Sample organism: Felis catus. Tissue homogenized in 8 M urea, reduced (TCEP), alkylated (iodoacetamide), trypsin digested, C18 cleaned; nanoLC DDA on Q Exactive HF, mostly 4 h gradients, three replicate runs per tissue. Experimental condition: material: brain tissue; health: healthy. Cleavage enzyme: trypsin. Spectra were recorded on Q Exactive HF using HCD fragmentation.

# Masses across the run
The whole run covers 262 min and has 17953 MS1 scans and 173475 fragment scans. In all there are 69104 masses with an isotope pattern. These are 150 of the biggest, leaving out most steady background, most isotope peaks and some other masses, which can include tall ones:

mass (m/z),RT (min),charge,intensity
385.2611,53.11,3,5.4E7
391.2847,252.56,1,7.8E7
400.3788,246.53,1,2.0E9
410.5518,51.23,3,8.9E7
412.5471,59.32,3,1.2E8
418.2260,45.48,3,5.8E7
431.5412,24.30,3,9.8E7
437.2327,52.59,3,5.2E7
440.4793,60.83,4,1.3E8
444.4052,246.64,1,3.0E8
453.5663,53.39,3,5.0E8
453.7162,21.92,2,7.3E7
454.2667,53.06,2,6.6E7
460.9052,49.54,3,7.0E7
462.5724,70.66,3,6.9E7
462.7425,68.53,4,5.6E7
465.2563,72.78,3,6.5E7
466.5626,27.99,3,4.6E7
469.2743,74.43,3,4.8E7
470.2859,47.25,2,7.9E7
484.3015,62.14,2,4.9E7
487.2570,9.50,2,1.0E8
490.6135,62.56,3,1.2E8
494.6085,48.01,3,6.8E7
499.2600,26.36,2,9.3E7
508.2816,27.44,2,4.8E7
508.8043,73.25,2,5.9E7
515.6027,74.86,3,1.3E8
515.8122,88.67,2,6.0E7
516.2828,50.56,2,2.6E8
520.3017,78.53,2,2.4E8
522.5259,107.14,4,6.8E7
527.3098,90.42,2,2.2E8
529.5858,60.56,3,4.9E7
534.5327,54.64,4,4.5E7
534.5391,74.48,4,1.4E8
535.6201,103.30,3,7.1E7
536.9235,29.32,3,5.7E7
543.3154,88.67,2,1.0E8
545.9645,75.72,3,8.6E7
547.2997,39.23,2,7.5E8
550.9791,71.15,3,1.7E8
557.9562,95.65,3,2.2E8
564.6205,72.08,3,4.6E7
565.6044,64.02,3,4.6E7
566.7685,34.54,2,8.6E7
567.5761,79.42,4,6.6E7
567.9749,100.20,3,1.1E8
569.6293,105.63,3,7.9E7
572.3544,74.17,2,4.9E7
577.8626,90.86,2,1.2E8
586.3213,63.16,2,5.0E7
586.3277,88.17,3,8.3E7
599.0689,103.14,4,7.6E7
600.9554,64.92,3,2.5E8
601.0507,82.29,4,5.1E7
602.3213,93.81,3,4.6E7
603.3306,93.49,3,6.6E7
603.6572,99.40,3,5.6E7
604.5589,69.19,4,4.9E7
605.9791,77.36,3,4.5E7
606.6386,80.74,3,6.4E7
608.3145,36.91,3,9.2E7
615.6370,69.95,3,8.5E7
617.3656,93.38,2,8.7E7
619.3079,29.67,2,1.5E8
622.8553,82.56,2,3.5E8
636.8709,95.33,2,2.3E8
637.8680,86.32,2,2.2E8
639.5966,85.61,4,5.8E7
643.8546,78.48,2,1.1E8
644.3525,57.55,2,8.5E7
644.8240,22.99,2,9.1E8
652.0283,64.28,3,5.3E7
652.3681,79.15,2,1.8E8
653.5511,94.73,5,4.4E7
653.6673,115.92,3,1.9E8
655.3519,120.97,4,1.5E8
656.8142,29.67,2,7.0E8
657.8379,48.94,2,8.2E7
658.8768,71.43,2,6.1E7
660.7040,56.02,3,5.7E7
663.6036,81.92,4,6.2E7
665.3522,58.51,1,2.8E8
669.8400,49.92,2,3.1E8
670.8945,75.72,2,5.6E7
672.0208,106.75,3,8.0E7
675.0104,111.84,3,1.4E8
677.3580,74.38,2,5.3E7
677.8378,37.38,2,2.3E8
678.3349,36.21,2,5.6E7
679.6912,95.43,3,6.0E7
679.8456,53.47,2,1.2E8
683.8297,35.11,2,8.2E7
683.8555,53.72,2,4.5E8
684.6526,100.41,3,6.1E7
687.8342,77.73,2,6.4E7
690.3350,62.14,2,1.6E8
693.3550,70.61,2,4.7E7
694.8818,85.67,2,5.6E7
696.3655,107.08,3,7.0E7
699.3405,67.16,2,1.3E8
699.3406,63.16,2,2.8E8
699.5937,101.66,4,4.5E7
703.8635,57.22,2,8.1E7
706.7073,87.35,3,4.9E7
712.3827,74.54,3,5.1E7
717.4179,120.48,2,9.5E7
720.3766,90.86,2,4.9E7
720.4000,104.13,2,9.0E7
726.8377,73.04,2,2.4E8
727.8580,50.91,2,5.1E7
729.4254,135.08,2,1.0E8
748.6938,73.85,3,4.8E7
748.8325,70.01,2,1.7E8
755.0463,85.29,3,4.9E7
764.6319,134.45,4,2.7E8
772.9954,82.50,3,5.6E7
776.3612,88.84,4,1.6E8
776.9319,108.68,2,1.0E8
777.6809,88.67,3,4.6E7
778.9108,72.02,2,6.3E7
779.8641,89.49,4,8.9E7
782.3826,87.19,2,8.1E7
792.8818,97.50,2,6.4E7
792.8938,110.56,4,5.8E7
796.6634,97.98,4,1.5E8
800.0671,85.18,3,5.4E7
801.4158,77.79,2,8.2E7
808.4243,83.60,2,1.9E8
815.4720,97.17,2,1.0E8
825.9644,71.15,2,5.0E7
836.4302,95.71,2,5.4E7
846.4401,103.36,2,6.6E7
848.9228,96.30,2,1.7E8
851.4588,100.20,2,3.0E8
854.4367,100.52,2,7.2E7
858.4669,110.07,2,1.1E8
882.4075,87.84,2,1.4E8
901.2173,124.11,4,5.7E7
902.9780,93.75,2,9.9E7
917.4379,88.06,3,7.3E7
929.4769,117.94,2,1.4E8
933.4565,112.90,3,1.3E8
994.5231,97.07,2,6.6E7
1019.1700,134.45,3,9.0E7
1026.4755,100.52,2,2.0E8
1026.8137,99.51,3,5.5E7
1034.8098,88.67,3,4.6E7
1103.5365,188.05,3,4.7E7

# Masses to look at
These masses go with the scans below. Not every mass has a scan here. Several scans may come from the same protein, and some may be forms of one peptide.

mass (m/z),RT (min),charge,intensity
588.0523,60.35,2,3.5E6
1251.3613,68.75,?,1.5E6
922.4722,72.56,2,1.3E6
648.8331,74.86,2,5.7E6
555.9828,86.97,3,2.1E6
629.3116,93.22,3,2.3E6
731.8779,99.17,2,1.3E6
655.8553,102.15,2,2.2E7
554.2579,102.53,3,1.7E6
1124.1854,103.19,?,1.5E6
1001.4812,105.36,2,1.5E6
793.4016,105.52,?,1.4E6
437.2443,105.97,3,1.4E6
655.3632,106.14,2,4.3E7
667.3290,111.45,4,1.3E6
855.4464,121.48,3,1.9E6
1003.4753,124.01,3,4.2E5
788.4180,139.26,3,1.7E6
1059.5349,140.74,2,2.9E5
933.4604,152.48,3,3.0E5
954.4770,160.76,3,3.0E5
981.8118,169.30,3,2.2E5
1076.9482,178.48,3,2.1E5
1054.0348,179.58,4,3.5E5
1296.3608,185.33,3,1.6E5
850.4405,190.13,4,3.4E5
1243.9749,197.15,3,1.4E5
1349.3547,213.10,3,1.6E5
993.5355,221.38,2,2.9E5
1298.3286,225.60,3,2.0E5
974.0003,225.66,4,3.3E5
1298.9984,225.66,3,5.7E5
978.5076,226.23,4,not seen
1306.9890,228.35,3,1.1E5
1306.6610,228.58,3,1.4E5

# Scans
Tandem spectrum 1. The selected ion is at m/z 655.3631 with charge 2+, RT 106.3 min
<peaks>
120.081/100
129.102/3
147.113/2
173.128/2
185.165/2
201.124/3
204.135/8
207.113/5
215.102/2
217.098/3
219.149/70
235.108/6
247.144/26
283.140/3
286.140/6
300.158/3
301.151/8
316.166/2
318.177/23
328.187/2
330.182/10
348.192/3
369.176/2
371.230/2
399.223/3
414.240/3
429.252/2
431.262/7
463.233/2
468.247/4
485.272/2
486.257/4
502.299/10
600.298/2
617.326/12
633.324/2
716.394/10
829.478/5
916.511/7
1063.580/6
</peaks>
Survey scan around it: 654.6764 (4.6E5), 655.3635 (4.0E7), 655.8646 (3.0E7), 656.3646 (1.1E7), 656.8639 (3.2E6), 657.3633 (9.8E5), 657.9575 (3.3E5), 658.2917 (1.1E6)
Annotated peaks:
y(1) +K: 147.113
y(2) +G: 204.135
y(3) +N: 318.177
y(4) +I: 431.262
y(5) +A: 502.299
y(6) +D: 617.326
y(7) +V: 716.394
y(8) +L: 829.478
y(9) +S: 916.511
y(10) +F: 1063.580
b(2) +FV: 247.144
y(1)-H2O: 129.102
y(3)-NH3: 301.151
y(5)-NH3: 485.272
y(6)-NH3: 600.298
y(6)-H2O++: 300.158
b(4)-H2O: 463.233
a(2): 219.149
internal SL-CO: 173.128
internal SL: 201.124
internal FS-CO: 207.113
internal VD: 215.102
internal FS-H2O: 217.098
internal FS: 235.108
internal VDA: 286.140
internal LVD: 328.187
internal FSL-H2O: 330.182
internal FSL: 348.192
internal LVDA: 399.223
imm. F: 120.081
Interpretation: FVFSLVDAINGK, 99%
Protein: Malate dehydrogenase, mitochondrial (MDH2, K0J107)

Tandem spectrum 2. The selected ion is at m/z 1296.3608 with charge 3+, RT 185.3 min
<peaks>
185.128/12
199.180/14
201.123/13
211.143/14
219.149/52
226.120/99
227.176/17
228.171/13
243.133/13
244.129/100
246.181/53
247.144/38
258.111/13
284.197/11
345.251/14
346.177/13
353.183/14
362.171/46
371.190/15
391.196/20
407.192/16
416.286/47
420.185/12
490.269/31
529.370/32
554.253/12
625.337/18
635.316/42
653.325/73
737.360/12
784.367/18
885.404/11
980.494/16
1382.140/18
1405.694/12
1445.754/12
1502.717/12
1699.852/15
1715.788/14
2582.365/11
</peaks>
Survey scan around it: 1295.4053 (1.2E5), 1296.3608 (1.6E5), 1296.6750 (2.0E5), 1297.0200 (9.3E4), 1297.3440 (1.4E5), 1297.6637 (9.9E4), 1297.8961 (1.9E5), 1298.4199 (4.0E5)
Annotated peaks:
y(2) +VK: 246.181
y(3) +V: 345.251
y(4) +A: 416.286
y(5) +L: 529.370
b(2) +VF: 247.144
b(3) +D: 362.171
b(4) +K: 490.269
b(5) +Y: 653.325
b(6) +M: 784.367
b(26)++: 1502.717
y(2)-H2O: 228.171
b(5)-H2O: 635.316
b(8)-H2O: 980.494
a(2): 219.149
a(5): 625.337
internal LA: 185.128
internal LL-CO: 199.180
internal IS: 201.123
internal LL: 227.176
internal IE: 243.133
internal DK: 244.129
internal EQ: 258.111
internal LAV: 284.197
internal MTI: 346.177
internal QIE-H2O: 353.183
internal QIE: 371.190
internal FDK: 391.196
internal DKY: 407.192
internal SGFQ: 420.185
Interpretation: VFDKYMTISGFQIEETIDRETSGNLEQLLLAVVK, 90%
Protein: Annexin (ANXA5, A0ABI7XV86)

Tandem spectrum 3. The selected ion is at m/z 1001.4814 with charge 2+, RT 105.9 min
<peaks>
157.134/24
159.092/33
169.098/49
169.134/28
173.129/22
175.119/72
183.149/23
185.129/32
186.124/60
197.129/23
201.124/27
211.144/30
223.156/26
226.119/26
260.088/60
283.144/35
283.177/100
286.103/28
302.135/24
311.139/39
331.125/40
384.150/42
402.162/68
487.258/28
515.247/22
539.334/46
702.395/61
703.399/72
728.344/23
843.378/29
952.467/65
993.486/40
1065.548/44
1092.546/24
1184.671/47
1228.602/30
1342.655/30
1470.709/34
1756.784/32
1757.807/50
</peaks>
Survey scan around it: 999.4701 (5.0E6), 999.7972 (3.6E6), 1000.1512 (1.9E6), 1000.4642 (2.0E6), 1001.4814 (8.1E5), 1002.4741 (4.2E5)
Annotated peaks:
y(1) +R: 175.119
y(8): 952.467
y(9) +I: 1065.548
y(10) +Y: 1228.602
y(11) +N: 1342.655
y(12) +Q: 1470.709
imm. W: 159.092
Interpretation: MTEAVQNYIGSLNWGYR, 90%
Protein: Thioredoxin reductase 1, cytoplasmic (TXNRD1, A0ABI7XWG7)

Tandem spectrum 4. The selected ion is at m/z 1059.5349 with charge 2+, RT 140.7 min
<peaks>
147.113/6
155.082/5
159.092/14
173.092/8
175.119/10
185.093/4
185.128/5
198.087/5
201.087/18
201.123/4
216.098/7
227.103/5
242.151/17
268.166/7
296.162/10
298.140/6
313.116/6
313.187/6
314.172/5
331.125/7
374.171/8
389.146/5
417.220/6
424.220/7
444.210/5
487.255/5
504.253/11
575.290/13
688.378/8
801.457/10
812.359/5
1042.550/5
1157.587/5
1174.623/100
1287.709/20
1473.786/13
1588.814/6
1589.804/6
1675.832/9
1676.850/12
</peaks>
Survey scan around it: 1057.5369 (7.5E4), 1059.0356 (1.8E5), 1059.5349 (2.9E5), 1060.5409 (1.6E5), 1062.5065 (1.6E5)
Annotated peaks:
y(1) +R: 175.119
y(4) +GGQ: 417.220
y(5) +S: 504.253
y(6) +A: 575.290
y(7) +L: 688.378
y(8) +L: 801.457
y(11) +PFE: 1174.623
y(12) +L: 1287.709
y(13) +W: 1473.786
y(14) +D: 1588.814
y(15) +S: 1675.832
b(2) +EA: 201.087
b(3) +L: 314.172
y(11)-NH3: 1157.587
b(3)-H2O: 296.162
b(4)-H2O: 424.220
b(7)-H2O: 812.359
a(2): 173.092
internal AL: 185.128
internal QS-H2O: 198.087
internal QS: 216.098
internal LQ: 242.151
internal QSD-H2O: 313.116
internal ALQ: 313.187
internal QSD: 331.125
internal PFE: 374.171
internal SDW: 389.146
internal LQSD: 444.210
internal LPFE: 487.255
imm. W: 159.092
y(14) 13C: 1589.804
Interpretation: EALQSDWLPFELLASGGQR via the M+1 peak, 99%
Protein: UBX domain-containing protein (UBXN6, A0ABI8AR73)

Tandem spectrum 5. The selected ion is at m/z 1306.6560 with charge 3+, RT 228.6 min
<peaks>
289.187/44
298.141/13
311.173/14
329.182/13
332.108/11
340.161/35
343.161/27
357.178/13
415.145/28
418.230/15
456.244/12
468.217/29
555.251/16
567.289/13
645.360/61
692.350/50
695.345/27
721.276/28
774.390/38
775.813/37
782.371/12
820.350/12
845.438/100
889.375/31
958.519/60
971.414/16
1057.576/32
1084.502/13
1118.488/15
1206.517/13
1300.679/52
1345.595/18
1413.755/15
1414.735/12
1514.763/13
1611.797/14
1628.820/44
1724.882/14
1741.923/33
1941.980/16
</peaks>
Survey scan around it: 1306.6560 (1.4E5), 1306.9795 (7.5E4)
Annotated peaks:
y(3) +AAK: 289.187
y(4) +E: 418.230
y(6) +NL: 645.360
y(7) +E: 774.390
y(8) +A: 845.438
y(9) +I: 958.519
y(10) +V: 1057.576
y(12) +NE: 1300.679
y(13) +I: 1413.755
y(15) +NT: 1628.820
y(16) +L: 1741.923
y(30)++: 1611.797
b(6): 567.289
b(7) +Q: 695.345
b(8) +S: 782.371
b(11) +SSQ: 1084.502
b(13) +NF: 1345.595
y(16)-NH3: 1724.882
internal LNT-H2O: 311.173
internal LNT: 329.182
internal SED: 332.108
internal PGGQ: 340.161
internal NEV: 343.161
internal INE: 357.178
internal INEV: 456.244
internal PGGQQ: 468.217
internal PGGQQS: 555.251
Interpretation: NLPGGQQSSSQNFSEDTVVSLLNTINEVIAENLEAAK via the M+1 peak, 90%
Protein: Catenin delta 1 (CTNND1, A0ABI8A0H2)

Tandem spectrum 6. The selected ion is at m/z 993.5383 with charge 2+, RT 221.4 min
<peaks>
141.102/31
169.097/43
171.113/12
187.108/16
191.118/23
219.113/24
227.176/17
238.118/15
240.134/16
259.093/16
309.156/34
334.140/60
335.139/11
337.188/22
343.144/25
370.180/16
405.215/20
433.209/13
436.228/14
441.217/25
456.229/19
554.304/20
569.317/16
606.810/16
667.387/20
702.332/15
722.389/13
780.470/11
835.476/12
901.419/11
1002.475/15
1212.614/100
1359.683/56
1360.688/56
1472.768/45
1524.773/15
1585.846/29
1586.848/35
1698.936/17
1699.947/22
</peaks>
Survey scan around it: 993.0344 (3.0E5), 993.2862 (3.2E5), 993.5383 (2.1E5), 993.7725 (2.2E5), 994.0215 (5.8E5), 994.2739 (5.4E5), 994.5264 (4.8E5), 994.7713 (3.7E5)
Annotated peaks:
b(2) +EE: 259.093
b(8): 901.419
b(9) +T: 1002.475
b(14): 1585.846
b(15) +I: 1698.936
b(14) 13C: 1586.848
b(15) 13C: 1699.947
Interpretation: EELTDELATTILQKIIR, 50% / other, 50%
Protein: RabBD domain-containing protein (MYRIP, A0ABI7WXS9), if the peptide is right

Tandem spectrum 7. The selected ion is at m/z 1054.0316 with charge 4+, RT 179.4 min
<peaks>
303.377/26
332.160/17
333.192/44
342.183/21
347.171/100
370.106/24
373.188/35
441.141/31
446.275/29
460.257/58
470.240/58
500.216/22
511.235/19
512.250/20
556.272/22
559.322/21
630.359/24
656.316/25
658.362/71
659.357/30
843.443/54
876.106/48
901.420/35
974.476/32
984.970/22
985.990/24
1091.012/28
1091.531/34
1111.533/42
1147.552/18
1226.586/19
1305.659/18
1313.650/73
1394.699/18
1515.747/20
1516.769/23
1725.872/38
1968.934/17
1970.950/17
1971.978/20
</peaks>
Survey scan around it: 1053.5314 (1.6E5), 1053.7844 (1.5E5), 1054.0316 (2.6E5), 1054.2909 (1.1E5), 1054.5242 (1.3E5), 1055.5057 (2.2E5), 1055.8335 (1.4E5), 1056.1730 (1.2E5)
Annotated peaks:
y(2) +WK: 333.192
y(3) +L: 446.275
y(5) +PD: 658.362
y(7) +GQ: 843.443
y(8) +M: 974.476
y(9) +H: 1111.533
y(9)++: 556.272
y(15): 1725.872
y(18)++ +SAS: 985.990
y(23)++: 1313.650
y(23)+++: 876.106
b(3) +AFQ: 347.171
b(4) +L: 460.257
b(5) +V: 559.322
b(6) +A: 630.359
internal SPF: 332.160
internal PPF: 342.183
internal PFQ: 373.188
internal PPFQ: 470.240
internal PTWD: 500.216
internal PDLW: 512.250
internal PPFQW: 656.316
Interpretation: AFQLVAASGPTWDQLPPFQWSASPFSGLLHMGQPDLWK via the M+2 peak, 85% / other, 15%
Protein: Phospholipase B-like (PLBD2, A0ABI7XRM0)

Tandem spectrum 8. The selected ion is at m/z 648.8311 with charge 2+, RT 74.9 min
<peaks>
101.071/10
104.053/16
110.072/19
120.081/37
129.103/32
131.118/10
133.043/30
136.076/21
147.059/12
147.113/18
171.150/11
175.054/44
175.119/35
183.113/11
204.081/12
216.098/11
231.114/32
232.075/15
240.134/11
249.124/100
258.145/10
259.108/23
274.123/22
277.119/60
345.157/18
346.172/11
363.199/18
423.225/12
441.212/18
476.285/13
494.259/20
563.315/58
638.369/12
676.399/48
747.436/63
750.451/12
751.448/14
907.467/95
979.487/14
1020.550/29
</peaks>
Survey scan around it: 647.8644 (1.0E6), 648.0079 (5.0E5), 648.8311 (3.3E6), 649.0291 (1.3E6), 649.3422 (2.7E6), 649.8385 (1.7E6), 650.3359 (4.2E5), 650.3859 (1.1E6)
Annotated peaks:
y(1) +R: 175.119
y(3) +TS: 363.199
y(4) +I: 476.285
y(5) +S: 563.315
y(6) +L: 676.399
y(7) +A: 747.436
y(8) +C(+57.02): 907.467
y(9) +I: 1020.550
b(2) +EF: 277.119
y(3)-NH3: 346.172
b(2)-H2O: 259.108
a(2): 249.124
internal C(+57.02)A-CO: 204.081
internal C(+57.02)A: 232.075
internal IC(+57.02): 274.123
internal IC(+57.02)A: 345.157
imm. F: 120.081
imm. C(cam): 133.043
Interpretation: EFIC(+57.02)ALSITSR, 99%
Protein: Visinin-like protein 1 (VSNL1, A0ABI7XD62)

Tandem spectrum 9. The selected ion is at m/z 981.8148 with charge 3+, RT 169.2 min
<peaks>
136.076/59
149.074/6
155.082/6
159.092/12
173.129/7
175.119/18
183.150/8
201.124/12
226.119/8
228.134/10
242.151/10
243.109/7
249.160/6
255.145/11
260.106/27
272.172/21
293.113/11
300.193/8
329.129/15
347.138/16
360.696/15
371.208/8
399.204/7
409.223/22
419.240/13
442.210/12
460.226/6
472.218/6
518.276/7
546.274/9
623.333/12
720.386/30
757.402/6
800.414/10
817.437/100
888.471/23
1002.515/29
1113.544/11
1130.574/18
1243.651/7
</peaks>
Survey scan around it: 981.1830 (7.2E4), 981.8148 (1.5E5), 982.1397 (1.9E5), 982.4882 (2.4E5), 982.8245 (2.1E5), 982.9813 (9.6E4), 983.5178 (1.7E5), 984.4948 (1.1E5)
Annotated peaks:
y(1) +R: 175.119
y(2) +P: 272.172
y(3) +F: 419.240
y(5) +GF: 623.333
y(6) +P: 720.386
y(6)++: 360.696
y(7) +P: 817.437
y(7)++: 409.223
y(8) +A: 888.471
y(9) +N: 1002.515
y(10) +Q: 1130.574
y(11) +L: 1243.651
b(2) +MQ: 260.106
b(3) +S: 347.138
b(4) +L: 460.226
y(2)-NH3: 255.145
y(7)-NH3: 800.414
y(10)-NH3: 1113.544
b(3)-H2O: 329.129
b(4)-H2O: 442.210
internal PG: 155.082
internal SL-CO: 173.129
internal SL: 201.124
internal VQ: 228.134
internal LQ: 242.151
internal QN: 243.109
internal YE: 293.113
internal SLV: 300.193
internal PPGF: 399.204
internal WGLD: 472.218
internal PPGFF: 546.274
imm. Y: 136.076
imm. W: 159.092
Interpretation: MQSLVQWGLDSYEYLQNAPPGFFPR, 99%
Protein: MICOS complex subunit (APOO, A0ABI7VXA9)

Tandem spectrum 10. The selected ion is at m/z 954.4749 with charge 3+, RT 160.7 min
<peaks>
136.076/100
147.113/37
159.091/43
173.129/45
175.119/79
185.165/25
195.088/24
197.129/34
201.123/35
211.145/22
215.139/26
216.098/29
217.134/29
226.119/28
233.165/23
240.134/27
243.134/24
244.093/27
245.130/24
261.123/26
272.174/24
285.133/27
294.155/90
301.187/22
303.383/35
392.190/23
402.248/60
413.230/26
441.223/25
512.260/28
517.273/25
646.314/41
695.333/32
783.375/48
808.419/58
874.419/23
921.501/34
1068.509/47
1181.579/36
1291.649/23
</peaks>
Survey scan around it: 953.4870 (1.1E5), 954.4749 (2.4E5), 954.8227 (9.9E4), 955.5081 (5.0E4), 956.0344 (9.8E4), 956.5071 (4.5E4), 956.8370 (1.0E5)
Annotated peaks:
y(1) +K: 147.113
b(4)++: 240.134
b(6) +SE: 695.333
b(7) +L: 808.419
b(8) +I: 921.501
imm. W: 159.091
Interpretation: HLDLSELILVGNPFTC(+57.02)SC(+57.02)DIMWIK, 60% / other, 40%
Protein: Tyrosine-protein kinase receptor (NTRK2, A0ABI7WL42), if the peptide is right

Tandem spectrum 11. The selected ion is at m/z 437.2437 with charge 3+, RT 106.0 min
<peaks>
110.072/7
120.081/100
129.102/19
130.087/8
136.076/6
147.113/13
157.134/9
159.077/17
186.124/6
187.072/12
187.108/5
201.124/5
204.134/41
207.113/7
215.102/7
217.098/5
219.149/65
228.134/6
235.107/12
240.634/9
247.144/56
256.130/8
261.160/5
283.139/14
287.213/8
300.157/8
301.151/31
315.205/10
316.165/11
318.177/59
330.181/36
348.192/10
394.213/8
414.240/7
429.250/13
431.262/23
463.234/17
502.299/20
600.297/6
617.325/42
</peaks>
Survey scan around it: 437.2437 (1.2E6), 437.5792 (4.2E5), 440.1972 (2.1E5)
Same neutral mass as scan 1, in a different charge state and at about the same time. Recurring here: scan 1's b(2), y(1), y(2), y(3), y(4), y(5) and y(6).
Annotated peaks:
y(1) +K: 147.113
y(2) +G: 204.134
y(3) +N: 318.177
y(4) +I: 431.262
y(5) +A: 502.299
y(6) +D: 617.325
b(2) +FV: 247.144
b(3) +F: 394.213
y(1)-H2O: 129.102
y(1)-NH3: 130.087
y(2)-H2O: 186.124
y(2)-NH3: 187.108
y(3)-NH3: 301.151
y(4)-NH3: 414.240
y(6)-NH3: 600.297
b(4)-H2O: 463.234
a(2): 219.149
internal DA-CO: 159.077
internal DA: 187.072
internal SL: 201.124
internal FS-CO: 207.113
internal VD: 215.102
internal FS-H2O: 217.098
internal IN: 228.134
internal FS: 235.107
internal DAI: 300.157
internal FSL-H2O: 330.181
internal FSL: 348.192
imm. F: 120.081
Interpretation: FVFSLVDAINGK, 99%
Protein: Malate dehydrogenase, mitochondrial (MDH2, K0J107)

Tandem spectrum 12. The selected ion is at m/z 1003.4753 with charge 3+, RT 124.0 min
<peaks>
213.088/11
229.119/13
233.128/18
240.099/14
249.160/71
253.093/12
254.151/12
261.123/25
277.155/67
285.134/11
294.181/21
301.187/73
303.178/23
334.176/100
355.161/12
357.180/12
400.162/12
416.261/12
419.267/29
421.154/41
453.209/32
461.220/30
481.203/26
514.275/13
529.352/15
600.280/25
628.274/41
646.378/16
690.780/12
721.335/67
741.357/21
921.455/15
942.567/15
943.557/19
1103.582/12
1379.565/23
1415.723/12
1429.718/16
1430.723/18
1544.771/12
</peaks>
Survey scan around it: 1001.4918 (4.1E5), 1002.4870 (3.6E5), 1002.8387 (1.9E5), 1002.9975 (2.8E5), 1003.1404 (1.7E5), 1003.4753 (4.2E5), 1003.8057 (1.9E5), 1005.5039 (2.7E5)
Annotated peaks:
y(3) +PGK: 301.187
y(4) +C(+57.02): 461.220
y(6) +PY: 721.335
y(8) +SL: 921.455
b(2) +YL: 277.155
b(3) +G: 334.176
a(2): 249.160
internal DL: 229.119
internal PY-CO: 233.128
internal PY: 261.123
internal PYC(+57.02): 421.154
Interpretation: YLGIPGDREFC(+57.02)ISSDDLFSLPYC(+57.02)PGK via the M+2 peak, 60% / other, 40%
Protein: Thioredoxin reductase 1, cytoplasmic (TXNRD1, A0ABI7XWG7), if the peptide is right

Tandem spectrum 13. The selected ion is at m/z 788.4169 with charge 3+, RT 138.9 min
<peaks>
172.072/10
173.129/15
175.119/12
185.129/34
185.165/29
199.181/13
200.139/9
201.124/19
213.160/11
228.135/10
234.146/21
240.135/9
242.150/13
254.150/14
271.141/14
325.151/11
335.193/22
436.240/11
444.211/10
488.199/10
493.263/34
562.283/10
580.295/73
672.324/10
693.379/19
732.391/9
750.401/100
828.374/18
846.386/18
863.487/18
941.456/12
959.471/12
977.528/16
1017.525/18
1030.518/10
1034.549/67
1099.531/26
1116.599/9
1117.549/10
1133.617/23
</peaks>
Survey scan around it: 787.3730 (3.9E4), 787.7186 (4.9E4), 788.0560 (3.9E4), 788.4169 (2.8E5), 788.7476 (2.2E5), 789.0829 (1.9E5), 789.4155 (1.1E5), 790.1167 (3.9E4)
Annotated peaks:
y(2) +SK: 234.146
y(3) +T: 335.193
y(4) +T: 436.240
y(5) +G: 493.263
y(6) +S: 580.295
y(7) +I: 693.379
y(8) +G: 750.401
y(9) +L: 863.487
y(10) +N: 977.528
y(11) +G: 1034.549
y(12) +V: 1133.617
b(2) +AL: 185.129
b(3) +G: 242.150
b(5) +SD: 444.211
b(7) +LD: 672.324
b(9) +SS: 846.386
b(10) +L: 959.471
b(12) +AS: 1117.549
y(6)-H2O: 562.283
y(8)-H2O: 732.391
y(11)-NH3: 1017.525
y(12)-NH3: 1116.599
b(9)-H2O: 828.374
b(10)-H2O: 941.456
b(12)-H2O: 1099.531
internal GN: 172.072
internal SL-CO: 173.129
internal LV-CO: 185.165
internal NL-CO: 200.139
internal SL: 201.124
internal LV: 213.160
internal NL: 228.135
internal VGN: 271.141
Interpretation: ALGSDLDSSLASLVGNLGISGTTSK, 99%
Protein: ENTH domain-containing protein (SNAP91, A0ABI7X603)

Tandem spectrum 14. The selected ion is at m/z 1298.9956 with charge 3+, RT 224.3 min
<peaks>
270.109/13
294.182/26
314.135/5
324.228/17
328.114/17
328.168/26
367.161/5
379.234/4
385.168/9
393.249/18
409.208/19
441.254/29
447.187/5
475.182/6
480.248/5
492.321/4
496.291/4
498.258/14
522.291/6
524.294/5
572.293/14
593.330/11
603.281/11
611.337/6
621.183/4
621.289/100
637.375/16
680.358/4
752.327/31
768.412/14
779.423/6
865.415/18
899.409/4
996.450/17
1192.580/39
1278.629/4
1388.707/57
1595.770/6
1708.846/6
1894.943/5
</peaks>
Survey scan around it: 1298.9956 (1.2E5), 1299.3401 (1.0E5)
Annotated peaks:
y(2) +FK: 294.182
y(3) +D: 409.208
y(5) +PD: 621.289
y(6) +M: 752.327
y(7) +L: 865.415
y(8) +M: 996.450
y(10) +PV: 1192.580
y(12) +PV: 1388.707
b(4): 385.168
b(5) +I: 498.258
b(6) +L: 611.337
y(5)-H2O: 603.281
b(3)-H2O: 270.109
b(4)-H2O: 367.161
b(5)-H2O: 480.248
b(6)-H2O: 593.330
b(7)-H2O: 680.358
b(8)-H2O: 779.423
internal SEP: 314.135
internal PIL: 324.228
internal PDD: 328.114
internal PVM: 328.168
internal VPVP: 393.249
internal PVML: 441.254
internal PDDF: 475.182
internal PVPVM: 524.294
internal PVMLM: 572.293
internal PVPVML: 637.375
Interpretation: ASEPILSVLMWGVNHTINELSNVPVPVMLMPDDFK via the M+2 peak, 35% / ASEPILSVLMWGVNHTIN(+0.98)ELSNVPVPVMLMPDDFK via the M+1 peak, 20% / ASEPILSVLMWGVN(+0.98)HTINELSNVPVPVMLMPDDFK via the M+1 peak, 15% / ASEPILSVLMWGVNHTINELSN(+0.98)VPVPVMLMPDDFK via the M+1 peak, 15%
The extra dalton could be deamidation or an isotope peak.
Protein: PIPK domain-containing protein (PIP4K2B, A0ABI8AED8)

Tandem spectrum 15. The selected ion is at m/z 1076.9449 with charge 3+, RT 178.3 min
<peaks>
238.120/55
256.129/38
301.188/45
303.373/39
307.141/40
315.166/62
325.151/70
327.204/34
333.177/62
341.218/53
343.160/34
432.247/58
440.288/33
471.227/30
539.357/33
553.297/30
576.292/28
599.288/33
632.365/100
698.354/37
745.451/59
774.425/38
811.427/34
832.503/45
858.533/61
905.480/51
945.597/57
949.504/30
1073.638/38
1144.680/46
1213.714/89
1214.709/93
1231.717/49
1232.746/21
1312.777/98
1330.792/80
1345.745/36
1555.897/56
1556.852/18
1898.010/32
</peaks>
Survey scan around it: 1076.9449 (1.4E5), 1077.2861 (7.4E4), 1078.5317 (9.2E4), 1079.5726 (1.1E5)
Annotated peaks:
y(3) +EGK: 333.177
y(4) +V: 432.247
y(6) +SL: 632.365
y(7) +L: 745.451
y(8) +L: 858.533
y(11) +EQV: 1214.709
y(12) +M: 1345.745
y(14) +PI: 1555.897
y(18): 1898.010
y(18)++: 949.504
b(4): 341.218
b(5) +V: 440.288
b(6) +V: 539.357
b(9) +VGH: 832.503
b(10) +I: 945.597
b(11) +Q: 1073.638
b(12) +A: 1144.680
b(13) +S: 1231.717
b(14) +V: 1330.792
y(3)-H2O: 315.166
b(13)-H2O: 1213.714
b(14)-H2O: 1312.777
internal PAS-H2O: 238.120
internal PAS: 256.129
internal PASS: 343.160
internal PIME: 471.227
internal PASSPI: 553.297
internal PIMEQ: 599.288
internal PIMEQV: 698.354
Interpretation: VAIGVVVGHIQASVPASSPIMEQVLLSLVEGK via the M+1 peak, 99%
Protein: SH3 domain-containing protein (NCKIPSD, A0ABI8A9V0)

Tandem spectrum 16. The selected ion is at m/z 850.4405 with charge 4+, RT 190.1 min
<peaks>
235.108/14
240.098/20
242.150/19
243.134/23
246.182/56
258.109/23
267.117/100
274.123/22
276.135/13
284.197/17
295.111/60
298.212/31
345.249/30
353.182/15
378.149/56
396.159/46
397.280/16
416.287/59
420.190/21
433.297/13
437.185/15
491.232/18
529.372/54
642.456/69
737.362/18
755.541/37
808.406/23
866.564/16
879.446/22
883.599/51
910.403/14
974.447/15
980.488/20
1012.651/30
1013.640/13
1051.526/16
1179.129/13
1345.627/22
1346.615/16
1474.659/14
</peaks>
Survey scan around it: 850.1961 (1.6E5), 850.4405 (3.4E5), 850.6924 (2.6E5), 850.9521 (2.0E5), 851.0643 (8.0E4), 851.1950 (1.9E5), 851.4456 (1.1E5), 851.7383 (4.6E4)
Annotated peaks:
y(2) +VK: 246.182
y(3) +V: 345.249
y(4) +A: 416.287
y(5) +L: 529.372
y(6) +L: 642.456
y(7) +L: 755.541
y(8) +Q: 883.599
y(9) +E: 1012.651
y(21)++: 1179.129
b(2) +YM: 295.111
b(3) +T: 396.159
y(8)-NH3: 866.564
b(3)-H2O: 378.149
b(4)-H2O: 491.232
a(2): 267.117
internal EQ-H2O: 240.098
internal QI: 242.150
internal IE: 243.134
internal EQ: 258.109
internal FQ: 276.135
internal LAV: 284.197
internal LLA: 298.212
internal LLAV: 397.280
internal SGFQ: 420.190
Interpretation: YMTISGFQIEETIDRETSGNLEQLLLAVVK via the M+1 peak, 45% / YMTISGFQ(+0.98)IEETIDRETSGNLEQLLLAVVK, 20% / YMTISGFQIEETIDRETSGN(+0.98)LEQLLLAVVK, 10% / other, 25%
Protein: Annexin (ANXA5, A0ABI7XV86), if the peptide is right

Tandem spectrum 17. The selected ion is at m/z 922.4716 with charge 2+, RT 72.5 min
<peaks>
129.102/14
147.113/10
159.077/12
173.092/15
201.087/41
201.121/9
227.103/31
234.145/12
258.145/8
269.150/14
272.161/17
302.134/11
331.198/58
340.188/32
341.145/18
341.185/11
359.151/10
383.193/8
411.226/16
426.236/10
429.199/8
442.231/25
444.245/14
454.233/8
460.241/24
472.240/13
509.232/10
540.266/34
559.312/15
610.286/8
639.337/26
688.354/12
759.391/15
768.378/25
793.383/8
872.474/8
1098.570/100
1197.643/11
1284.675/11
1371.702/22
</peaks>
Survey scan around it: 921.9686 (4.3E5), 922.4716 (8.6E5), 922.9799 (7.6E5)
Annotated peaks: none
Interpretation: unknown

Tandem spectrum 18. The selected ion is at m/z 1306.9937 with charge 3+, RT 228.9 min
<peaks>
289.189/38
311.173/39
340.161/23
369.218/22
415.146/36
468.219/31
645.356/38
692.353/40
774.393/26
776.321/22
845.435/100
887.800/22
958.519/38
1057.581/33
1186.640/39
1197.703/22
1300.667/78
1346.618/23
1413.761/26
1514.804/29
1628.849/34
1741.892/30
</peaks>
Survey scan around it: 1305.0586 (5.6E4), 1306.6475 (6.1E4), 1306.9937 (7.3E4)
Annotated peaks:
y(3) +AAK: 289.189
y(6) +NLE: 645.356
y(7) +E: 774.393
y(8) +A: 845.435
y(9) +I: 958.519
y(10) +V: 1057.581
y(11) +E: 1186.640
y(12) +N: 1300.667
y(13) +I: 1413.761
y(14) +T: 1514.804
y(15) +N: 1628.849
internal PGGQ: 340.161
internal PGGQQ: 468.219
Interpretation: NLPGGQQSSSQNFSEDTVVSLLNTINEVIAENLEAAK via the M+2 peak, 60% / N(+0.98)LPGGQQSSSQNFSEDTVVSLLNTINEVIAENLEAAK via the M+1 peak, 15% / NLPGGQQSSSQN(+0.98)FSEDTVVSLLNTINEVIAENLEAAK via the M+1 peak, 10% / other, 15%
The extra dalton could be deamidation or an isotope peak.
Protein: Catenin delta 1 (CTNND1, A0ABI8A0H2), if the peptide is right

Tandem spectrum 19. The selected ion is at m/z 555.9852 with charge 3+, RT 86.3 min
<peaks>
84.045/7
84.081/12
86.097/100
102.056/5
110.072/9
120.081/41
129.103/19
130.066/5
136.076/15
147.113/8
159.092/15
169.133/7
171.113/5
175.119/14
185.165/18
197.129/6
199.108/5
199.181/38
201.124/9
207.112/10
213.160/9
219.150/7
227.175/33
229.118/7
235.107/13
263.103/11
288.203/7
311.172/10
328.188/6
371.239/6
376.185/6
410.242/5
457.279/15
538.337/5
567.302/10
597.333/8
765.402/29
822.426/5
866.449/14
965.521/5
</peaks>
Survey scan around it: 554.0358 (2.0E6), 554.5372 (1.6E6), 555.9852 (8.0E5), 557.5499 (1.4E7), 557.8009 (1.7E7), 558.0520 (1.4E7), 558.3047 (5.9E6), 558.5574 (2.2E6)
Annotated peaks:
y(1) +R: 175.119
y(5): 567.302
y(7) +PT: 765.402
y(8) +T: 866.449
y(9) +V: 965.521
b(2) +IL: 227.175
a(2): 199.181
internal TP-CO: 171.113
internal LV-CO: 185.165
internal TP: 199.108
internal VT: 201.124
internal LV: 213.160
internal LD: 229.118
internal DF-CO: 235.107
internal DF: 263.103
internal VLD: 328.188
internal LDF: 376.185
imm. L/I: 86.097
imm. H: 110.072
imm. F: 120.081
Interpretation: ILVLDFVTPTPHGTR, 90%
Protein: Thioredoxin reductase 1, cytoplasmic (TXNRD1, A0ABI7XWG7)

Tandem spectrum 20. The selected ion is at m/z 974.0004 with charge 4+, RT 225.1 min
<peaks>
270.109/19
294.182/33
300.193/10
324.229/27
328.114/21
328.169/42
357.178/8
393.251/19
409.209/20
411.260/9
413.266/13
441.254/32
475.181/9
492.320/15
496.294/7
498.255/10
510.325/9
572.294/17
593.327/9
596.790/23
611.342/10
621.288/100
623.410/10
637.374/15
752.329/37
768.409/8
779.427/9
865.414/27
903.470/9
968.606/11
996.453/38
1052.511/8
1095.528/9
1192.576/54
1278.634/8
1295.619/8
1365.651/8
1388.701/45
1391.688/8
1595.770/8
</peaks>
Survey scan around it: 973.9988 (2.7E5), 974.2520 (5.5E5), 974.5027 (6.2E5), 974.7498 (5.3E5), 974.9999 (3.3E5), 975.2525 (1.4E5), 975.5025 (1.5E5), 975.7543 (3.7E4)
Annotated peaks:
y(2) +FK: 294.182
y(3) +D: 409.209
y(5) +PD: 621.288
y(6) +M: 752.329
y(7) +L: 865.414
y(8) +M: 996.453
y(9) +V: 1095.528
y(10) +P: 1192.576
y(10)++: 596.790
y(12) +PV: 1388.701
b(5): 498.255
b(6) +L: 611.342
b(3)-H2O: 270.109
b(6)-H2O: 593.327
b(8)-H2O: 779.427
internal LSV: 300.193
internal PIL: 324.229
internal PDD: 328.114
internal PVM: 328.169
internal INE: 357.178
internal VPVP: 393.251
internal PILS: 411.260
internal PVML: 441.254
internal PDDF: 475.181
internal PILSV: 510.325
internal PVMLM: 572.294
internal PILSVL: 623.410
internal PVPVML: 637.374
Interpretation: ASEPILSVLMWGVNHTINELSNVPVPVMLMPDDFK, 90%
Protein: PIPK domain-containing protein (PIP4K2B, A0ABI8AED8)

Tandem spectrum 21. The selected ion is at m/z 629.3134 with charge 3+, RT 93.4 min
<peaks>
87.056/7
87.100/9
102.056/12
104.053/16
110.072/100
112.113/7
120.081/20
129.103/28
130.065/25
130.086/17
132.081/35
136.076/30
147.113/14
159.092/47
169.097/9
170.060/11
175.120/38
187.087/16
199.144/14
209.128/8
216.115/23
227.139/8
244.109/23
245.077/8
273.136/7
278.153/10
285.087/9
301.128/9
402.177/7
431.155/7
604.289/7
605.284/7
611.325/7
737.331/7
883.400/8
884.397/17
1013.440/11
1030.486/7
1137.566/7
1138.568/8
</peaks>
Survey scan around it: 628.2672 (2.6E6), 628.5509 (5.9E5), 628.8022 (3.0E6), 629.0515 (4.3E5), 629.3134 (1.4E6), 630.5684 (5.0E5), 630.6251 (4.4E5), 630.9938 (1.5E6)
Annotated peaks:
y(1) +K: 147.113
y(1)-H2O: 129.103
y(1)-NH3: 130.086
imm. E: 102.056
imm. M: 104.053
imm. H: 110.072
imm. F: 120.081
Interpretation: FAVHGDTRATGREM(+15.99)HGK, 30% / HIEWESVLTNTAGC(+57.02)LR, 5% / other, 65%
More than one sequence is compatible with the scan.

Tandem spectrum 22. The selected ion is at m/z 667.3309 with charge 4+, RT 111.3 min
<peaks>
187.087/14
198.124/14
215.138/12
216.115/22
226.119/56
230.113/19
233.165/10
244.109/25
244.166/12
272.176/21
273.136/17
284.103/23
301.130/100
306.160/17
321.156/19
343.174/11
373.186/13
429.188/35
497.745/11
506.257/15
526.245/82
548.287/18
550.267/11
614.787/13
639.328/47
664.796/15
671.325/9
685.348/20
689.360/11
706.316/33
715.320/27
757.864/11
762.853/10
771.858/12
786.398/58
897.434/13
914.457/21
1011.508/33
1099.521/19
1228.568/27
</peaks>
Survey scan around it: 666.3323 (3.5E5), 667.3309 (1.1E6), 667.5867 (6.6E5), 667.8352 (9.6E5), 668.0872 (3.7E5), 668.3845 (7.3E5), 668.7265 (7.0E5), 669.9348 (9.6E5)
Annotated peaks:
y(4): 526.245
y(5) +L: 639.328
y(6) +F: 786.398
y(7) +Q: 914.457
y(8) +P: 1011.508
y(8)++: 506.257
b(2) +YH: 301.130
b(3) +Q: 429.188
b(11)++: 664.796
b(12)++ +T: 715.320
b(13)++ +L: 771.858
y(2)-NH3: 321.156
y(7)-NH3: 897.434
y(8)-NH3++: 497.745
b(5)-H2O: 671.325
b(12)-H2O++: 706.316
b(13)-H2O++: 762.853
a(2): 273.136
internal PQ-CO: 198.124
internal TL: 215.138
internal PQ: 226.119
internal PQF: 373.186
Interpretation: YHQFIVECHGNTLLPQFLGMYR, 90%
Protein: PIPK domain-containing protein (PIP4K2B, A0ABI8AED8)

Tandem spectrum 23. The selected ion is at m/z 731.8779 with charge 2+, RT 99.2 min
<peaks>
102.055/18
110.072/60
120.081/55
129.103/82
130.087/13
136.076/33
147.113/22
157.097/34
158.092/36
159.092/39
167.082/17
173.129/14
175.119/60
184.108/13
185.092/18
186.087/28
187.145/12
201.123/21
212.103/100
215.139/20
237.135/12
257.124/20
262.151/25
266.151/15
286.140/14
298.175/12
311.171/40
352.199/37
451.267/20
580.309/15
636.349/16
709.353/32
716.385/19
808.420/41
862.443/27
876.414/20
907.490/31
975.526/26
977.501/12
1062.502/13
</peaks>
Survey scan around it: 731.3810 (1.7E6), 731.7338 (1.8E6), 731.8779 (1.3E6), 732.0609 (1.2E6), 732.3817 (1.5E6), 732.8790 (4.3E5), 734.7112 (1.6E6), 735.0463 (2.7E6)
Annotated peaks:
y(1) +K: 147.113
y(9): 977.501
b(2) +GV: 157.097
b(3) +E: 286.140
y(1)-NH3: 130.087
y(2)-NH3: 201.123
y(11)-H2O++: 580.309
a(2): 129.103
imm. E: 102.055
Interpretation: GVESLSDIEMALAK, 90%
Protein: Microtubule-associated protein (MAP4, A0ABI8AQJ9)
Apparently also in the isolation window: TLHVEEVVPNVIEPSFGLGR, 3+, precursor 731.38. Ions: y(1) 175.119, b(2) 215.139, b(3) 352.199, b(4) 451.267, y(6) 636.349, b(6) 709.353, b(7) 808.420, y(8) 862.443, b(8) 907.490, y(9) 975.526

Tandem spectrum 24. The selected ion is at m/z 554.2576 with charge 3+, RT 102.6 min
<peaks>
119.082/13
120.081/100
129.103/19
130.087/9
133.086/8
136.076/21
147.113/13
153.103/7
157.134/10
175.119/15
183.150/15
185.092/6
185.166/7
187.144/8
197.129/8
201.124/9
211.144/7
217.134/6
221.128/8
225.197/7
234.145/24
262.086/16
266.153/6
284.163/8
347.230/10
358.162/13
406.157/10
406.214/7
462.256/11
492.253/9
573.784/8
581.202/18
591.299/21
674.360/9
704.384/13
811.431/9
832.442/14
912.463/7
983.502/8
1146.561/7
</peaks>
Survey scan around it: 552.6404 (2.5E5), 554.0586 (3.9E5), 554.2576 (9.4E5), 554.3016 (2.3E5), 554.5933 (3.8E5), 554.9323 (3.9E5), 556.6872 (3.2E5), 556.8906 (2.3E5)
Annotated peaks:
y(1) +K: 147.113
y(2) +S: 234.145
y(3) +I: 347.230
y(4) +D: 462.256
y(5) +E: 591.299
y(6) +I: 704.384
y(8) +GA: 832.442
b(2) +TC(+57.02): 262.086
b(5) +GFD: 581.202
y(1)-H2O: 129.103
y(1)-NH3: 130.087
internal IS: 201.124
internal IED: 358.162
imm. F: 120.081
Interpretation: TC(+57.02)GFDFTGAIEDISK, 99%
Protein: Aspartate aminotransferase (GOT2, A0ABI7W0V2)

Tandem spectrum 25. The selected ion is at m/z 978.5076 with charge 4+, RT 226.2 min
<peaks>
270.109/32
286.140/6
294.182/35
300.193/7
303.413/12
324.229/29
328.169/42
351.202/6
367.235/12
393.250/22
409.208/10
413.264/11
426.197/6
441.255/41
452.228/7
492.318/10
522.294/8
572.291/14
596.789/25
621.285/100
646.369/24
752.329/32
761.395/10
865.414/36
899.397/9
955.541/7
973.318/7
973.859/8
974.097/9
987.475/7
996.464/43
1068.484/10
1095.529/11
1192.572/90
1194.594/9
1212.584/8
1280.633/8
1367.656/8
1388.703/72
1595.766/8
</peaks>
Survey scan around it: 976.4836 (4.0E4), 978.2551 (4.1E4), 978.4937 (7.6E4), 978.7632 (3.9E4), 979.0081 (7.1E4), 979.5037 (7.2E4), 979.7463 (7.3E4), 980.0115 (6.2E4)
Annotated peaks:
y(2) +FK: 294.182
y(3) +D: 409.208
y(5) +PD: 621.285
y(6) +M: 752.329
y(7) +L: 865.414
y(8) +M: 996.464
y(9) +V: 1095.529
y(10) +P: 1192.572
y(10)++: 596.789
y(12) +PV: 1388.703
b(3)-H2O: 270.109
internal LSV: 300.193
internal PIL: 324.229
internal PVM: 328.169
internal VPVP: 393.250
internal PVML: 441.255
internal VNHT: 452.228
internal PVMLM: 572.291
Interpretation: ASEPILSVLM(+15.99)WGVNHTINELSNVPVPVMLMPDDFK via the M+2 peak, 60% / ASEPILSVLM(+15.99)WGVNHTIN(+0.98)ELSNVPVPVMLMPDDFK via the M+1 peak, 10% / ASEPILSVLM(+15.99)WGVNHTINELSN(+0.98)VPVPVMLMPDDFK via the M+1 peak, 10% / ASEPILSVLM(+15.99)WGVN(+0.98)HTINELSNVPVPVMLMPDDFK via the M+1 peak, 10% / other, 10%
The extra dalton could be deamidation or an isotope peak.
Protein: PIPK domain-containing protein (PIP4K2B, A0ABI8AED8)

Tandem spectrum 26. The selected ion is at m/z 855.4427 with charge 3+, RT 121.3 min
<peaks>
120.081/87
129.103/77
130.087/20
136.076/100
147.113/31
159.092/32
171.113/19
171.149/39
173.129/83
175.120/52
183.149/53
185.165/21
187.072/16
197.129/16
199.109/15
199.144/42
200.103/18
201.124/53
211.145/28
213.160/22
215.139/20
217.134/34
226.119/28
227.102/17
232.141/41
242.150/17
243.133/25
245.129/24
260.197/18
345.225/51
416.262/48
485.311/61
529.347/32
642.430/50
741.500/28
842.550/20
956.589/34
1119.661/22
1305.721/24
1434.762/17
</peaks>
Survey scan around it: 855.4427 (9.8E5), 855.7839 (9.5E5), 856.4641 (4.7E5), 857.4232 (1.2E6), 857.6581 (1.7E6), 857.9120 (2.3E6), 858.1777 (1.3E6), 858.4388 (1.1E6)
Annotated peaks:
y(1) +R: 175.120
y(2) +G: 232.141
y(3) +I: 345.225
y(4) +A: 416.262
y(5) +L: 529.347
y(6) +L: 642.430
y(7) +V: 741.500
y(8) +T: 842.550
y(9) +N: 956.589
y(10) +Y: 1119.661
y(12) +GE: 1305.721
y(13) +E: 1434.762
b(2) +VV: 199.144
a(2): 171.149
internal VA: 171.113
internal TV-CO: 173.129
internal VL-CO: 185.165
internal GE: 187.072
internal TI-H2O: 197.129
internal AQ: 200.103
internal TV: 201.124
internal VL: 213.160
internal TI: 215.139
internal AIG: 242.150
internal IE: 243.133
imm. Y: 136.076
Interpretation: VVAQSTSGGETIEGEYNTVLLAIGR, 99%
Protein: Thioredoxin reductase 1, cytoplasmic (TXNRD1, A0ABI7XWG7)

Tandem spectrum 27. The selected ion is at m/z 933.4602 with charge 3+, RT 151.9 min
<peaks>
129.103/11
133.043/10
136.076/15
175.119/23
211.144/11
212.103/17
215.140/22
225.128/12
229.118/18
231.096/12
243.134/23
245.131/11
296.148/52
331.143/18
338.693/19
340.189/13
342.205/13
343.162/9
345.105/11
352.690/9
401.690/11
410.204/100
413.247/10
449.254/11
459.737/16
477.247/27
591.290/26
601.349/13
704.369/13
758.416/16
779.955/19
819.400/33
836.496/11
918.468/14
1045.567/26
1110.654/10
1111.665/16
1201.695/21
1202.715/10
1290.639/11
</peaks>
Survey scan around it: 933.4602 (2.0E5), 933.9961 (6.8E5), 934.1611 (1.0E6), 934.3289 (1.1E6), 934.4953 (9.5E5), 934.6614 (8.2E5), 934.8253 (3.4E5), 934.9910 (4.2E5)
Annotated peaks:
y(5): 591.290
y(5)++: 296.148
y(6) +I: 704.369
y(6)++: 352.690
y(7) +D: 819.400
y(7)++: 410.204
y(8) +V: 918.468
y(8)++: 459.737
b(2) +TL: 215.140
y(7)-NH3++: 401.690
imm. C(cam): 133.043
Interpretation: TLC(+57.02)VIDPEHRESLGGTDVDIVTEDK, 60% / other, 40%
Protein: Phosphodiesterase (PDE4B, A0ABI7YSK1), if the peptide is right

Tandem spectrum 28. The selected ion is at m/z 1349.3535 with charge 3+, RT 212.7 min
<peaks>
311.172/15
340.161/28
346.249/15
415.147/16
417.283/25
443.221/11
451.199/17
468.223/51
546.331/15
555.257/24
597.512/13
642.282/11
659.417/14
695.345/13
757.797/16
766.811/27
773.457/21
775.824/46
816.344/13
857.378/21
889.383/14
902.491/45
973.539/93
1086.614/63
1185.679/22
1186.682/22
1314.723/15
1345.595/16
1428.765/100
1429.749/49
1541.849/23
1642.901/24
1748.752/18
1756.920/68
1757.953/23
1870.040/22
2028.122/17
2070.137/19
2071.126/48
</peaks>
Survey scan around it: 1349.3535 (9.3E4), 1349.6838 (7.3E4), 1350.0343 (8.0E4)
Annotated peaks:
y(3) +AKK: 346.249
y(4) +A: 417.283
y(5) +E: 546.331
y(6) +L: 659.417
y(7) +N: 773.457
y(8) +E: 902.491
y(9) +A: 973.539
y(10) +I: 1086.614
y(11) +V: 1185.679
y(12) +E: 1314.723
y(13) +N: 1428.765
y(14) +I: 1541.849
y(15) +T: 1642.901
y(16) +N: 1756.920
y(17) +L: 1870.040
y(19) +SL: 2070.137
b(7): 695.345
b(13): 1345.595
internal PGGQ: 340.161
internal NTIN: 443.221
y(11) 13C: 1186.682
y(19) 13C: 2071.126
Interpretation: NLPGGQQSSSQNFSEDTVVSLLNTINEVIAENLEAAKK via the M+1 peak, 75% / NLPGGQQSSSQNFSEDTVVSLLN(+0.98)TINEVIAENLEAAKK, 10% / other, 15%
The extra dalton could be deamidation or an isotope peak.
Protein: Catenin delta 1 (CTNND1, A0ABI8A0H2)

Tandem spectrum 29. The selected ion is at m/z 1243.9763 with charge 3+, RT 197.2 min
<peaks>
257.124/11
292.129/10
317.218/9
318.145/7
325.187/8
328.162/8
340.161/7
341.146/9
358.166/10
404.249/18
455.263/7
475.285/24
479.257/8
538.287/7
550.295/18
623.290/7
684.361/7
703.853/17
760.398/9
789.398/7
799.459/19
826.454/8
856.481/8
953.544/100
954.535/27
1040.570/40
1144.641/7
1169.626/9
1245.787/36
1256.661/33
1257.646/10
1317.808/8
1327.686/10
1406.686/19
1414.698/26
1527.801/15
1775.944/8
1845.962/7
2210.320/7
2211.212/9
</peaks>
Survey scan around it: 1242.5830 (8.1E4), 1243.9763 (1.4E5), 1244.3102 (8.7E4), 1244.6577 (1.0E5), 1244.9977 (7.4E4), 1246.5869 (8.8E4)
Annotated peaks:
y(3) +LGK: 317.218
y(4) +S: 404.249
y(5) +A: 475.285
y(9): 799.459
y(10) +G: 856.481
y(11) +P: 953.544
y(12) +S: 1040.570
y(13) +E: 1169.626
y(14) +S: 1256.661
y(15) +A: 1327.686
y(16) +S: 1414.698
y(17) +I: 1527.801
b(5): 623.290
b(12): 1406.686
b(12)++: 703.853
b(13)++ +I: 760.398
b(17): 1845.962
b(7)-H2O: 789.398
b(10)-H2O: 1144.641
internal QQ: 257.124
internal YQ: 292.129
internal PGGL: 325.187
internal AQQ: 328.162
internal PGPGGL: 479.257
Interpretation: TVYQMALNKLDEILAAAQQTISASESPGPGGLASLGK, 90%
Protein: SAM domain-containing protein (ATN1, A0ABI8AKC9)

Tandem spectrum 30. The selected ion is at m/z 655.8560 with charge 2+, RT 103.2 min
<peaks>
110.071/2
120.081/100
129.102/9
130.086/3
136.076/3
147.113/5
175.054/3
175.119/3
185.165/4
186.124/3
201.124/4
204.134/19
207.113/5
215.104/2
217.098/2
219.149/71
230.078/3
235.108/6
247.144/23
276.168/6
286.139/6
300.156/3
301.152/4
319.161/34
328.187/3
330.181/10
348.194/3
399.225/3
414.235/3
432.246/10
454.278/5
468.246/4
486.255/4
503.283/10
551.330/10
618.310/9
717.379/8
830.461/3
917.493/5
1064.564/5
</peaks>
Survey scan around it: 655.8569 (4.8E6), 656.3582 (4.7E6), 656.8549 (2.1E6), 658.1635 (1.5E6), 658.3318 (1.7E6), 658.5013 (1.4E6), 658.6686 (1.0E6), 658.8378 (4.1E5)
Relative to scan 1, this peptide measures about 0.99 Da heavier. Recurring here: scan 1's b(2), y(1) and y(2). Shifted by that mass: that scan's y(3) to 319.161, y(4) to 432.246, y(5) to 503.283, y(6) to 618.310, y(7) to 717.379.
Annotated peaks:
y(1) +K: 147.113
y(2) +G: 204.134
y(3) +N(+0.98): 319.161
y(4) +I: 432.246
y(5) +A: 503.283
y(6) +D: 618.310
y(7) +V: 717.379
y(8) +L: 830.461
y(9) +S: 917.493
y(10) +F: 1064.564
b(2) +FV: 247.144
y(1)-H2O: 129.102
y(1)-NH3: 130.086
y(2)-H2O: 186.124
y(3)-H2O: 301.152
y(4)-H2O: 414.235
y(5)-NH3: 486.255
a(2): 219.149
internal SL: 201.124
internal FS-CO: 207.113
internal VD: 215.104
internal FS-H2O: 217.098
internal FS: 235.108
internal VDA: 286.139
internal DAI: 300.156
internal LVD: 328.187
internal FSL-H2O: 330.181
internal FSL: 348.194
internal LVDA: 399.225
imm. F: 120.081
Interpretation: FVFSLVDAIN(+0.98)GK, 99%
Protein: Malate dehydrogenase, mitochondrial (MDH2, K0J107)

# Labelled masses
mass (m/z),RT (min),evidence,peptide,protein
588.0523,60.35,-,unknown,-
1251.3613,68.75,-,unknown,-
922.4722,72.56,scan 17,unknown,-
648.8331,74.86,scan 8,EFIC(+57.02)ALSITSR,VSNL1
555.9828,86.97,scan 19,ILVLDFVTPTPHGTR,TXNRD1
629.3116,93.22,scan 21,FAVHGDTRATGREM(+15.99)HGK (only a guess),-
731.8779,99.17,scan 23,GVESLSDIEMALAK,MAP4
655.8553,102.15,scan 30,FVFSLVDAIN(+0.98)GK,MDH2
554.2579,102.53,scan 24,TC(+57.02)GFDFTGAIEDISK,GOT2
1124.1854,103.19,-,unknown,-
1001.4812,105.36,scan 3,MTEAVQNYIGSLNWGYR,TXNRD1
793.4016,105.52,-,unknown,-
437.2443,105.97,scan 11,FVFSLVDAINGK,MDH2
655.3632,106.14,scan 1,FVFSLVDAINGK,MDH2
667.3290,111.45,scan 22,YHQFIVECHGNTLLPQFLGMYR,PIP4K2B
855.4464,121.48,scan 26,VVAQSTSGGETIEGEYNTVLLAIGR,TXNRD1
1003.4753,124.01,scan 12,YLGIPGDREFC(+57.02)ISSDDLFSLPYC(+57.02)PGK via the M+2 peak (uncertain),"TXNRD1, if the peptide is right"
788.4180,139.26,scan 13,ALGSDLDSSLASLVGNLGISGTTSK,SNAP91
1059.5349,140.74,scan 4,EALQSDWLPFELLASGGQR via the M+1 peak,UBXN6
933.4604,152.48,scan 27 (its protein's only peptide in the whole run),TLC(+57.02)VIDPEHRESLGGTDVDIVTEDK (uncertain),"PDE4B, if the peptide is right (rests on one peptide)"
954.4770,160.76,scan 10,HLDLSELILVGNPFTC(+57.02)SC(+57.02)DIMWIK (uncertain),"NTRK2, if the peptide is right"
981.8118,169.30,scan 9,MQSLVQWGLDSYEYLQNAPPGFFPR,APOO
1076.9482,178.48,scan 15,VAIGVVVGHIQASVPASSPIMEQVLLSLVEGK via the M+1 peak,NCKIPSD
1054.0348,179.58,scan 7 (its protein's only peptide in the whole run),AFQLVAASGPTWDQLPPFQWSASPFSGLLHMGQPDLWK via the M+2 peak,PLBD2 (rests on one peptide)
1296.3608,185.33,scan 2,VFDKYMTISGFQIEETIDRETSGNLEQLLLAVVK,ANXA5
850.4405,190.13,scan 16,YMTISGFQIEETIDRETSGNLEQLLLAVVK via the M+1 peak (only a guess),"ANXA5, if the peptide is right"
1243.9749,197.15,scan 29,TVYQMALNKLDEILAAAQQTISASESPGPGGLASLGK,ATN1
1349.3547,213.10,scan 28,NLPGGQQSSSQNFSEDTVVSLLNTINEVIAENLEAAKK via the M+1 peak (uncertain),CTNND1
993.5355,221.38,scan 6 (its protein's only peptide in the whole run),EELTDELATTILQKIIR (only a guess),"MYRIP, if the peptide is right (rests on one peptide)"
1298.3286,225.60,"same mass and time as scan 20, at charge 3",ASEPILSVLMWGVNHTINELSNVPVPVMLMPDDFK,PIP4K2B
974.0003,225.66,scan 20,ASEPILSVLMWGVNHTINELSNVPVPVMLMPDDFK,PIP4K2B
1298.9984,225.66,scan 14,ASEPILSVLMWGVNHTINELSNVPVPVMLMPDDFK via the M+2 peak (uncertain),PIP4K2B
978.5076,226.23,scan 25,ASEPILSVLM(+15.99)WGVNHTINELSNVPVPVMLMPDDFK via the M+2 peak (uncertain),PIP4K2B
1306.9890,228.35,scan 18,NLPGGQQSSSQNFSEDTVVSLLNTINEVIAENLEAAK via the M+2 peak (uncertain),"CTNND1, if the peptide is right"
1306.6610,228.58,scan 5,NLPGGQQSSSQNFSEDTVVSLLNTINEVIAENLEAAK via the M+1 peak,CTNND1

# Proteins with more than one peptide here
- Scans 3, 19 and 26: 3 peptides of Thioredoxin reductase 1, cytoplasmic (TXNRD1, A0ABI7XWG7). These scans cover residues 203-217, 266-282 and 434-458 of its 662 residues. Scan 12 may belong here too.
- Scans 5 and 28: 2 peptides of Catenin delta 1 (CTNND1, A0ABI8A0H2). These scans cover residues 758-795 of its 962 residues. Scan 18 may belong here too.
- Scans 14, 20, 22 and 25: 2 peptides of PIPK domain-containing protein (PIP4K2B, A0ABI8AED8). These scans cover residues 38-72 and 167-188 of its 441 residues.